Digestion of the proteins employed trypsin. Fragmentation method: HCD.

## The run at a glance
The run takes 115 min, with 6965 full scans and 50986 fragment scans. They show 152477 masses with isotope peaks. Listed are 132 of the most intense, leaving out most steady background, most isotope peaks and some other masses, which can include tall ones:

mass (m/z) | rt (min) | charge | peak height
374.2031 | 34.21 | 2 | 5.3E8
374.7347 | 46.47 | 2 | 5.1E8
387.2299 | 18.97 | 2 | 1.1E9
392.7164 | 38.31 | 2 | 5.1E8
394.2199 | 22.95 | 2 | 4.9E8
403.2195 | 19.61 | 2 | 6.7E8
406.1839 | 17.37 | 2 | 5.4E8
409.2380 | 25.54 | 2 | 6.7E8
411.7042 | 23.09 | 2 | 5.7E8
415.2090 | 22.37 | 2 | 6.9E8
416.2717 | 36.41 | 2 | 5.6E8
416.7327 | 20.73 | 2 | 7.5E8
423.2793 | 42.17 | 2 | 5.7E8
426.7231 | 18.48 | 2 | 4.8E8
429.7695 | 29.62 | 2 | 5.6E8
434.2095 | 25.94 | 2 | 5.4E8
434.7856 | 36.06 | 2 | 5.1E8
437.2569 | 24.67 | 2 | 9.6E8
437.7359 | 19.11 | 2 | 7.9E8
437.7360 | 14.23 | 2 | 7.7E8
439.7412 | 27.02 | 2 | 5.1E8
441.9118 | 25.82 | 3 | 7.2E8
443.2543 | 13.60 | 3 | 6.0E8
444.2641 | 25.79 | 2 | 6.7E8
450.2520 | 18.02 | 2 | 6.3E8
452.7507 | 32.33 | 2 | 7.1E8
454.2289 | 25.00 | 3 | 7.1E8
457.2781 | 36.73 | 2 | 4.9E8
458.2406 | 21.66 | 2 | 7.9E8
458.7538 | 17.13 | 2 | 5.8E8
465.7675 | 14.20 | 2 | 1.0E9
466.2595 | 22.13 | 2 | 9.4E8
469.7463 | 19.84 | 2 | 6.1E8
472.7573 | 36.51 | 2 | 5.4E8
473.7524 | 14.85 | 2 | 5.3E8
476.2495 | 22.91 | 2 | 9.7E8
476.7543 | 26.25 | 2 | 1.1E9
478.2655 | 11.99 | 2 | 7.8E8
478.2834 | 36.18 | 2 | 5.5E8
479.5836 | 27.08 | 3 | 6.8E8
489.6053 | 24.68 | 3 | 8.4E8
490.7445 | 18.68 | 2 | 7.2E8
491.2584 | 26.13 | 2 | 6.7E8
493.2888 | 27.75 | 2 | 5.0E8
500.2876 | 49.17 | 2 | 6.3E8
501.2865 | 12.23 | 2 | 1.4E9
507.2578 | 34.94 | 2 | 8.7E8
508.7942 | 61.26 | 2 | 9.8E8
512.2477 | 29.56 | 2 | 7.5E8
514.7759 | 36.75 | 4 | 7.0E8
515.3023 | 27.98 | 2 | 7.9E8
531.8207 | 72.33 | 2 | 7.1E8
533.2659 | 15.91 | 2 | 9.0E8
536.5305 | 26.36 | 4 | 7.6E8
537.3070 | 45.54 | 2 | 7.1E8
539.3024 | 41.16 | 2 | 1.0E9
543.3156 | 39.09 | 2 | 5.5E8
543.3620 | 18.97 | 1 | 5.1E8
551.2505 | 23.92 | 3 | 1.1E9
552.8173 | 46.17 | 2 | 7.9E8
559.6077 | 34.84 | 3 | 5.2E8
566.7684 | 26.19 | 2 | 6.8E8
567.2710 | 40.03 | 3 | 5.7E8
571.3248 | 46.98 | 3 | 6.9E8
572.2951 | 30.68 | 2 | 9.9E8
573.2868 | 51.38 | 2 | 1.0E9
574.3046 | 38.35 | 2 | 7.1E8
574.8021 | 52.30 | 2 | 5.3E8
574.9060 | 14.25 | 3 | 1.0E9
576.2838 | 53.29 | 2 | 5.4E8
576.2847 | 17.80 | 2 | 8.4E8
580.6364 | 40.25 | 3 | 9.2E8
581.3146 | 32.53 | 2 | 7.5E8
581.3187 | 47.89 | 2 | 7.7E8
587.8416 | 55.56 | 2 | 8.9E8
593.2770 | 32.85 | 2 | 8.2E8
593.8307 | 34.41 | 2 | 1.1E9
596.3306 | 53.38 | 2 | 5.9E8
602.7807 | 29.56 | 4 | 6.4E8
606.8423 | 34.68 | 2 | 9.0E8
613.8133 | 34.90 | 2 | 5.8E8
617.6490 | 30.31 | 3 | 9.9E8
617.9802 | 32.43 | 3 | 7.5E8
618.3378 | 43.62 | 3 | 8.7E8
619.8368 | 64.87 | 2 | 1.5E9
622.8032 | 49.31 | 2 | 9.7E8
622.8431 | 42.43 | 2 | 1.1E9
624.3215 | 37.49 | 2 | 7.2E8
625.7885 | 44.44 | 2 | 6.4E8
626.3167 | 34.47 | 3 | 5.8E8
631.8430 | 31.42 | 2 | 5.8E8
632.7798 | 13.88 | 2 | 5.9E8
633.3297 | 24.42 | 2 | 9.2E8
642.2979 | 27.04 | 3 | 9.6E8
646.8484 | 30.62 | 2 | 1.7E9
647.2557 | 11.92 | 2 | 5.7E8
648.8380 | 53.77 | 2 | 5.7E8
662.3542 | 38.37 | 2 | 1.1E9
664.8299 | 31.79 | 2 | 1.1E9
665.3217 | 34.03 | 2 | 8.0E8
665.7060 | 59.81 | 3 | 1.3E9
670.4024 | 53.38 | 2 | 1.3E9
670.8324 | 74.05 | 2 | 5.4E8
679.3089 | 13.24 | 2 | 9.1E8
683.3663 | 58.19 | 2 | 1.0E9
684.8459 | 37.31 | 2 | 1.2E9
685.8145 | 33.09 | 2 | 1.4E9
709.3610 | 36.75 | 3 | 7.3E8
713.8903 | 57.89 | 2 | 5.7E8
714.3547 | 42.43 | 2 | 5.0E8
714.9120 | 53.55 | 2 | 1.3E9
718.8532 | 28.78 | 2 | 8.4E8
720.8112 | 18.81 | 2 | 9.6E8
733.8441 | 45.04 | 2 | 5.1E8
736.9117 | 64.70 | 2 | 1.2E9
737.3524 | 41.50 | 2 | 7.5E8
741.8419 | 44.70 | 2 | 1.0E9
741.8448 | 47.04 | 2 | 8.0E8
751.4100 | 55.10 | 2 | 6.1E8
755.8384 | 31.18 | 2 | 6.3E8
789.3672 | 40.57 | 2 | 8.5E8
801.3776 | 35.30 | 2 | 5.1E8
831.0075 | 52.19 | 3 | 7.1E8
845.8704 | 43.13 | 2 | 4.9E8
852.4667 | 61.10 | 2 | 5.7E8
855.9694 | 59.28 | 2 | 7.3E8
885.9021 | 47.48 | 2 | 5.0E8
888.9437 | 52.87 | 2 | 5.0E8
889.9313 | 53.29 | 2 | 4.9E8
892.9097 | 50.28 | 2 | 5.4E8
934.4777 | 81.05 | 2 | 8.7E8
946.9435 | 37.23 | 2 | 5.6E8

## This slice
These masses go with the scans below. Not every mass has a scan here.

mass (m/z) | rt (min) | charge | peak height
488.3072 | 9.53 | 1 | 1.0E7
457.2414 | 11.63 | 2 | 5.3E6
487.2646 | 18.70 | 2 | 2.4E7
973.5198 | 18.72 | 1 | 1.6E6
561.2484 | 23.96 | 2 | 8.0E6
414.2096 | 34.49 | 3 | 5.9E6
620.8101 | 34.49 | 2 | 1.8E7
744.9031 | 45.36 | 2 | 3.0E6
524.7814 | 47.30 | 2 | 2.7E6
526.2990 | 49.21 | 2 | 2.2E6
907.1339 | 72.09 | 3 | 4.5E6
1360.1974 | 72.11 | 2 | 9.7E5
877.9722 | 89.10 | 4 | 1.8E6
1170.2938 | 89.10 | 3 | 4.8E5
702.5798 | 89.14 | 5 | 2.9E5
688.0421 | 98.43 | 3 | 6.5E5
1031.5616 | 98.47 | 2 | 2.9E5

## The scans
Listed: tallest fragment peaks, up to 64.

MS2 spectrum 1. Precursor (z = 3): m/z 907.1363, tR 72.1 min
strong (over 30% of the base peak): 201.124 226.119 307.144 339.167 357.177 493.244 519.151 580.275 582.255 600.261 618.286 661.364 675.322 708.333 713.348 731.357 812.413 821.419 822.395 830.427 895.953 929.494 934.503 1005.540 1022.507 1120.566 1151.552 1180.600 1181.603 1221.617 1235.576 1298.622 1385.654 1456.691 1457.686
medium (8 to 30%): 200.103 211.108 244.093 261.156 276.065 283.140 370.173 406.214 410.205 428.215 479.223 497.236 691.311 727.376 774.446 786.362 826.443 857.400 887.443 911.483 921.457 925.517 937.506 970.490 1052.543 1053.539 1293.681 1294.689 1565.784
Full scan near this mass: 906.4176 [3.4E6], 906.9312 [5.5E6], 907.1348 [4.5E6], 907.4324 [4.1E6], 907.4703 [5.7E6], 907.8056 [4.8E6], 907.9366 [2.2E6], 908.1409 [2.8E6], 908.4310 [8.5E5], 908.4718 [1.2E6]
Rank 1: EGSGSSLIVVPQGSSLTDALLQSSVC[+57.0215]K
How sure: 99%
Other contenders: n/a
Fragment matches: internal-PQG at 283.140, y2 at 307.144, internal-PQGS at 370.173, y3 at 406.214, y4 at 493.244, y5 at 580.275, b7-H2O at 600.261, y6-NH3 at 691.311, y6 at 708.333, b8-H2O at 713.348, b8 at 731.357, b9-H2O at 812.413, y7 at 821.419, b9 at 830.427, y17-NH3^2 at 887.443, y17^2 at 895.953, b10-H2O at 911.483, b10 at 929.494, y8 at 934.503, y9 at 1005.540, y10 at 1120.566, y11 at 1221.617, y15 at 1565.784
Probable second peptide in the scan: EVQASFETVFGGNWNK, charge 2, m/z 906.93; its peaks: y2 at 261.156, b3 at 357.177, b4 at 428.215, y6 at 675.322, y7 at 822.395, y8 at 921.457, y9 at 1022.507, y10 at 1151.552, y11 at 1298.622, y12 at 1385.654, y13 at 1456.691

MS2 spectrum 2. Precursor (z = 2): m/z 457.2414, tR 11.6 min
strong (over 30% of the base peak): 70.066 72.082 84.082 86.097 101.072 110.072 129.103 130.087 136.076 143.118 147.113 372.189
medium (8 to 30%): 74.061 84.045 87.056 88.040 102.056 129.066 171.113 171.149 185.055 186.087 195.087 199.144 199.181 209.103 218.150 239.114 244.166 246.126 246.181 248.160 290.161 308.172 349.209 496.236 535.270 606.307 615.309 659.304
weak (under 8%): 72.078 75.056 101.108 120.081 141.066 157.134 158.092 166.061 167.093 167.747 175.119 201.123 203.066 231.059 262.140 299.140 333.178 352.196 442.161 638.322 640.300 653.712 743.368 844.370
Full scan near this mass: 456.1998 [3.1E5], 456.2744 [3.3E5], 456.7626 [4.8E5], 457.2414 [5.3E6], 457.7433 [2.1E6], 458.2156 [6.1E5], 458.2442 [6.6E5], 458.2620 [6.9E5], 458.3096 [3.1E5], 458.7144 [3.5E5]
Rank 1: GIHAGETTK
How sure: 95%
Other contenders: LGHKSEDK (prob. 5%)
More than one peptide fits the precursor and some of the fragments.
Fragment matches (top candidate): imm T at 74.061, imm E-H2O at 84.045, imm K-NH3 at 84.082, imm L/I at 86.097, imm K at 101.108, imm E at 102.056, imm H at 110.072, y1-H2O at 129.103, y1-NH3 at 130.087, a2 at 143.118, y1 at 147.113, b2 at 171.113, y2 at 248.160, b3-H2O at 290.161, b3 at 308.172, y3 at 349.209, y7^2 at 372.189, y5 at 535.270, y6 at 606.307, y7 at 743.368

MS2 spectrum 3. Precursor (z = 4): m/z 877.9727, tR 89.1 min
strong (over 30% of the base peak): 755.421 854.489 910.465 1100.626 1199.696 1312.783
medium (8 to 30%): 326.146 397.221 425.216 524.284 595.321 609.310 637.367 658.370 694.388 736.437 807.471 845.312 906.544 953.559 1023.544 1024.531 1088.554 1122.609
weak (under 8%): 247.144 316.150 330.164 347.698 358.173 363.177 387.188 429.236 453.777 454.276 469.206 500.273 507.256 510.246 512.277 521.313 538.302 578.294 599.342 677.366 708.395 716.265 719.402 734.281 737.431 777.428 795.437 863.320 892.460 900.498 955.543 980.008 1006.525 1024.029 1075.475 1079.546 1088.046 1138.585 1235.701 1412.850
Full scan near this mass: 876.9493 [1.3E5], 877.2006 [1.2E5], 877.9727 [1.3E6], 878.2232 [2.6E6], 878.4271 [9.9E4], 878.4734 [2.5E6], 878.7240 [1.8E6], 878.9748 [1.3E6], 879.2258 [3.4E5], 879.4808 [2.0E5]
Rank 1: VLPNNVVAVTDLVESC[+57.0215]EGSNVLVFVVPHQFVK
How sure: 99%
Other contenders: n/a
Fragment matches: internal-VF at 247.144, internal-VTD at 316.150, internal-PNN at 326.146, internal-TDL at 330.164, internal-GSNV at 358.173, internal-PHQ at 363.177, internal-AVTD at 387.188, internal-PNNV at 425.216, internal-VTDL at 429.236, internal-PHQF at 510.246, y4 at 521.313, internal-PNNVV at 524.284, b5 at 538.302, internal-PNNVVA at 595.321, b6 at 637.367, y5 at 658.370, b7-NH3 at 719.402, b7 at 736.437, y6 at 755.421, b8 at 807.471, y7 at 854.489, b9 at 906.544, y8 at 953.559, y17^2 at 980.008, y19-NH3^2 at 1079.546, y19^2 at 1088.046, y19^2 M+1 at 1088.554, y9 at 1100.626, b11 at 1122.609, y10 at 1199.696, b12 at 1235.701, y11 at 1312.783

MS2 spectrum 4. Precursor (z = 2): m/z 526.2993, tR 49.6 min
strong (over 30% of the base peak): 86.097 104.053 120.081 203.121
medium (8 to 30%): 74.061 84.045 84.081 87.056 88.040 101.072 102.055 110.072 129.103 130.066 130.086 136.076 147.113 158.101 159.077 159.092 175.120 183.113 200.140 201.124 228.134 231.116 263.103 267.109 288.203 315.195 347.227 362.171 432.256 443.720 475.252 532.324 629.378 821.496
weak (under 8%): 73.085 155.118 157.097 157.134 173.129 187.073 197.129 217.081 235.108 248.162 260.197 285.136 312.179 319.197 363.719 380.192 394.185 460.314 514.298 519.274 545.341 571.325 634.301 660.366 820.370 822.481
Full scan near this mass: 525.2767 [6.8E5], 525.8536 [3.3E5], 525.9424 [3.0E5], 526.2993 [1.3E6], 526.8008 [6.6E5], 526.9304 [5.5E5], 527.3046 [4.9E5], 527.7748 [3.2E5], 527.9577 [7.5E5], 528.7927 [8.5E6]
Rank 1: MVDFVIVTK
How sure: 99%
Other contenders: n/a
Fragment matches: imm T at 74.061, imm K-NH3 at 84.081, imm L/I at 86.097, imm D at 88.040, imm M at 104.053, imm F at 120.081, y1-H2O at 129.103, y1-NH3 at 130.086, y1 at 147.113, a2 at 203.121, b2 at 231.116, y2 at 248.162, y3 at 347.227, internal-VDF at 362.171, y4 at 460.314, internal-DFVI at 475.252
Probable second peptide in the scan: NILSAVGVDADAETAK, charge 3, m/z 525.28; its peaks: b2 at 228.134, y3 at 319.197, y5 at 519.274, y6 at 634.301, y8 at 820.370

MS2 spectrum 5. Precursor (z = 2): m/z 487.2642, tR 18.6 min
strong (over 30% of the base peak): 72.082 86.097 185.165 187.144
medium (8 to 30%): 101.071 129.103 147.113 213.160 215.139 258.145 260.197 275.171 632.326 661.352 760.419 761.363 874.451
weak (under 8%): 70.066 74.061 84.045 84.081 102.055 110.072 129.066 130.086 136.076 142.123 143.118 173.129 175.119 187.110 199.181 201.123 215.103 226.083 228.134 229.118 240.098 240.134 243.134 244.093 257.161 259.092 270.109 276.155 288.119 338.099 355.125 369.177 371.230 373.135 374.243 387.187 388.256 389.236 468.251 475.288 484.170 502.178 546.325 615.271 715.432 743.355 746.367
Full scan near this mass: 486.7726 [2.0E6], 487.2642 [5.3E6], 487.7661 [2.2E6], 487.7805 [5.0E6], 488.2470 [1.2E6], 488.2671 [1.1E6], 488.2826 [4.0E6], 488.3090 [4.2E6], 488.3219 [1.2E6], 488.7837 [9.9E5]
Rank 1: VLENEELK
How sure: 99%
Other contenders: n/a
Fragment matches: imm V at 72.082, imm E-H2O at 84.045, imm K-NH3 at 84.081, imm L/I at 86.097, imm E at 102.055, y1-H2O at 129.103, y1-NH3 at 130.086, y1 at 147.113, a2 at 185.165, b2 at 213.160, internal-LE-CO at 215.139, internal-EN-H2O at 226.083, internal-LE at 243.134, internal-EN at 244.093, internal-EE at 259.092, y2 at 260.197, internal-ENE-H2O at 355.125, y3-H2O at 371.230, internal-ENE at 373.135, y3 at 389.236, internal-ENEE at 502.178, y5 at 632.326, y6-H2O at 743.355, y6 at 761.363, y7 at 874.451

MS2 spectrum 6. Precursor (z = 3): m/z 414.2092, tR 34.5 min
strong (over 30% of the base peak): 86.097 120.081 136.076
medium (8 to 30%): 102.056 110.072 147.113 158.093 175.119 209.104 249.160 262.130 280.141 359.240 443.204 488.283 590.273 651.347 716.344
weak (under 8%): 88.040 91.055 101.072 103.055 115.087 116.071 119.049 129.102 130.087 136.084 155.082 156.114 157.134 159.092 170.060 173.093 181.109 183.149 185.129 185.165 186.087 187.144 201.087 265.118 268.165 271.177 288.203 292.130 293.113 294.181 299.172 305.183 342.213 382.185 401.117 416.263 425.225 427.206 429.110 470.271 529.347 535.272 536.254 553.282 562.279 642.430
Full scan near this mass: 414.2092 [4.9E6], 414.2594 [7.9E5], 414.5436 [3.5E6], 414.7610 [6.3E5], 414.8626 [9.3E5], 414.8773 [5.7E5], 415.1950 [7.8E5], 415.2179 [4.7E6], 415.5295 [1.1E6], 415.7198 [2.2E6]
Rank 1: HAAYFYEAIR
How sure: 99%
Other contenders: n/a
Fragment matches: imm L/I at 86.097, imm E at 102.056, imm H at 110.072, imm F at 120.081, imm Y at 136.076, internal-AI-CO at 157.134, y1-NH3 at 158.093, internal-EA-CO at 173.093, y1 at 175.119, a2 at 181.109, internal-AI at 185.129, internal-EA at 201.087, b2 at 209.104, b3-H2O at 262.130, internal-YE-CO at 265.118, y2-NH3 at 271.177, b3 at 280.141, y2 at 288.203, internal-YE at 293.113, y3-NH3 at 342.213, y3 at 359.240, b4 at 443.204, y4-H2O at 470.271, y4 at 488.283, a5 at 562.279, b5 at 590.273, y5 at 651.347

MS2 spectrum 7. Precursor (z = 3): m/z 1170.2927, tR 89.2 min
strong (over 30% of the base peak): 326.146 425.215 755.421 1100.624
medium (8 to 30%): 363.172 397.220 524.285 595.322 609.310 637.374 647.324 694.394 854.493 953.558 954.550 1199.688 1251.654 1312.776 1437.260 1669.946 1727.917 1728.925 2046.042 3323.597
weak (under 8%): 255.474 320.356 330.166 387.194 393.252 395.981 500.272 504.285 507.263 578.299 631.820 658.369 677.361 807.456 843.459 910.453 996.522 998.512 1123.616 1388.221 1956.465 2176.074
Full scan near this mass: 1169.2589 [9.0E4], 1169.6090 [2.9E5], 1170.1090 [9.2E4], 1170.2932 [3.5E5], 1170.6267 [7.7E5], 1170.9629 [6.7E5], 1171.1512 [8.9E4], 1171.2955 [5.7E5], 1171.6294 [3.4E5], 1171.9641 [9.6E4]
Same neutral mass as scan 3, at another charge and at about the same time. The peaks in common include that scan's b6, y5, y6, y7, y8, y9, y10 and y11.
Rank 1: VLPNNVVAVTDLVESC[+57.0215]EGSNVLVFVVPHQFVK
How sure: 90%
Other contenders: n/a
Fragment matches: internal-PNN at 326.146, internal-TDL at 330.166, y3 at 393.252, internal-PNNV at 425.215, y4-NH3 at 504.285, internal-PNNVV at 524.285, internal-PNNVVA at 595.322, b6 at 637.374, y5 at 658.369, y6 at 755.421, y7 at 854.493, y8 at 953.558, y9 at 1100.624, y10 at 1199.688, y22^2 at 1251.654, y11 at 1312.776, y15 at 1669.946, y18 at 2046.042

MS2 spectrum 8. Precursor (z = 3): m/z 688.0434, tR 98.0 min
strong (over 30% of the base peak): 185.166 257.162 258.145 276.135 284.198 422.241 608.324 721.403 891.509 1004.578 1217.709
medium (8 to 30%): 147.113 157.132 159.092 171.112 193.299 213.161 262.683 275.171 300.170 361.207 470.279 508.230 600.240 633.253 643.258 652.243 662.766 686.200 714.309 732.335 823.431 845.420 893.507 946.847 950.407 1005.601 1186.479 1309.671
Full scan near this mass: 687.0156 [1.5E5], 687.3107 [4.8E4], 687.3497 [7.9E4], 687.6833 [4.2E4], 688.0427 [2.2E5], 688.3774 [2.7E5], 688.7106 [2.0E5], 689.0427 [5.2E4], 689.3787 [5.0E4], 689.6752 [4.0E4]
Rank 1: VLESDMGIGGVLGLLWFQK
How sure: 99%
Other contenders: n/a
Fragment matches: y1 at 147.113, imm W at 159.092, internal-GI at 171.112, a2 at 185.166, b2 at 213.161, y2-H2O at 257.162, y2-NH3 at 258.145, y2 at 275.171, internal-FQ at 276.135, internal-LGL at 284.198, internal-LW at 300.170, y5^2 at 361.207, y3 at 422.241, internal-GLLW at 470.279, y4 at 608.324, b7-H2O at 714.309, y5 at 721.403, b7 at 732.335, b8 at 845.420, y7 at 891.509, y8 at 1004.578, y11 at 1217.709

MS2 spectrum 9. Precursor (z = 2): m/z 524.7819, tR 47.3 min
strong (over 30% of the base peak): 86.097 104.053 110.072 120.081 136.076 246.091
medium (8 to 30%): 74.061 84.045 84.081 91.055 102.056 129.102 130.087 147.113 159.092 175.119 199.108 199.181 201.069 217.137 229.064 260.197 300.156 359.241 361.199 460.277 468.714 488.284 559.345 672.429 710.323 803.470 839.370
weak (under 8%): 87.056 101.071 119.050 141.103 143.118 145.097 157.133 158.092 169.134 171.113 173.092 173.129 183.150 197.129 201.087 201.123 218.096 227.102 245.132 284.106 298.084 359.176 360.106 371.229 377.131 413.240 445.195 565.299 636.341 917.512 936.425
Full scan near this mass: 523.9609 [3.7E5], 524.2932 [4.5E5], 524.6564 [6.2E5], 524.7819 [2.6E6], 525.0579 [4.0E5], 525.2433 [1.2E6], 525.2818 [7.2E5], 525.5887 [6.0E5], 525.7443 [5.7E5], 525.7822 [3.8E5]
Rank 1: MNMLVAELK
How sure: 99%
Other contenders: n/a
Fragment matches: imm E-H2O at 84.045, imm K-NH3 at 84.081, imm L/I at 86.097, imm N at 87.056, imm E at 102.056, imm M at 104.053, y1-H2O at 129.102, y1-NH3 at 130.087, internal-VA-CO at 143.118, y1 at 147.113, internal-VA at 171.113, internal-AE-CO at 173.092, internal-AE at 201.087, internal-ML-CO at 217.137, a2 at 218.096, b2-NH3 at 229.064, internal-ML at 245.132, b2 at 246.091, y2 at 260.197, internal-VAE at 300.156, internal-NML at 359.176, b3-NH3 at 360.106, y3-H2O at 371.229, b3 at 377.131, internal-LVAE at 413.240, y4 at 460.277, y5 at 559.345, y6 at 672.429, y7 at 803.470, y8 at 917.512

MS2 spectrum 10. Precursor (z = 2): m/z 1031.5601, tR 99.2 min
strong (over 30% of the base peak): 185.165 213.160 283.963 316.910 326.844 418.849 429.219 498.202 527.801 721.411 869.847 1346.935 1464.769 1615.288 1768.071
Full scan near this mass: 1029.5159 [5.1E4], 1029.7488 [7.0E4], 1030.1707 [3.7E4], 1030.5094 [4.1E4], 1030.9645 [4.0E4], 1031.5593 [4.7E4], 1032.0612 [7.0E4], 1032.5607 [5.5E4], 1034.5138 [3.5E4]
Rank 1: VLESDMGIGGVLGLLWFQK
How sure: 60%
Other contenders: other (prob. 40%)
Fragment matches: a2 at 185.165, b2 at 213.160, y5 at 721.411

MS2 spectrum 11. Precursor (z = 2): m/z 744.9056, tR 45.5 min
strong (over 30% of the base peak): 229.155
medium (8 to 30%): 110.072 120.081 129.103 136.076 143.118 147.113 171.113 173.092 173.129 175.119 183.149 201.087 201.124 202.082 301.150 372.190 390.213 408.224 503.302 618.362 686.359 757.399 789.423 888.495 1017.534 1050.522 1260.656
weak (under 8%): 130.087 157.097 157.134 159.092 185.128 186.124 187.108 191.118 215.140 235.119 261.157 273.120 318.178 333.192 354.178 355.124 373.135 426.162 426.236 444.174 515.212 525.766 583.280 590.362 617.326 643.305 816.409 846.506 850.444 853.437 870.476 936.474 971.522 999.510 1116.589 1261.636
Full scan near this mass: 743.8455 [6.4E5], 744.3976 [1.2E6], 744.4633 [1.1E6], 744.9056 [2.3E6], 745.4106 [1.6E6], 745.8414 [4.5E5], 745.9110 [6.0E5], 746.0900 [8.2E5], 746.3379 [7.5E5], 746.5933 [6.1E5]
Rank 1: AEGDAAKPPVNPIPL
How sure: 99%
Other contenders: n/a
Fragment matches: a2 at 173.092, b2 at 201.087, y2 at 229.155, b4-H2O at 355.124, b4 at 373.135, internal-PPVN at 408.224, b5-H2O at 426.162, b5 at 444.174, b6 at 515.212, b11^2 at 525.766, internal-PPVNPI at 618.362, b7 at 643.305, y8 at 846.506, b10 at 936.474, b11 at 1050.522, b13 at 1260.656

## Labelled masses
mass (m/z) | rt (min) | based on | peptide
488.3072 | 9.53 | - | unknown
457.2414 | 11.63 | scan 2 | GIHAGETTK
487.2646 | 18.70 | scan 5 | VLENEELK
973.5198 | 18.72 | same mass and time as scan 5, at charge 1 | VLENEELK
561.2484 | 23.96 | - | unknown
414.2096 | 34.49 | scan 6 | HAAYFYEAIR
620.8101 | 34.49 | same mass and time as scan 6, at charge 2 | HAAYFYEAIR
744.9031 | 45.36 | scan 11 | AEGDAAKPPVNPIPL
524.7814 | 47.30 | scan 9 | MNMLVAELK
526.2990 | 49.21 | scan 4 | MVDFVIVTK
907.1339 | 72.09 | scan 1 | EGSGSSLIVVPQGSSLTDALLQSSVC[+57.0215]K
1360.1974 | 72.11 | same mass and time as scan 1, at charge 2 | EGSGSSLIVVPQGSSLTDALLQSSVC[+57.0215]K
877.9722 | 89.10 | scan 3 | VLPNNVVAVTDLVESC[+57.0215]EGSNVLVFVVPHQFVK
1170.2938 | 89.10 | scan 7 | VLPNNVVAVTDLVESC[+57.0215]EGSNVLVFVVPHQFVK
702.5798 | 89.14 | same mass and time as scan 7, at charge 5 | VLPNNVVAVTDLVESC[+57.0215]EGSNVLVFVVPHQFVK
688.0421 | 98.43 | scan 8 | VLESDMGIGGVLGLLWFQK
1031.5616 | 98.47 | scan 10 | VLESDMGIGGVLGLLWFQK (uncertain)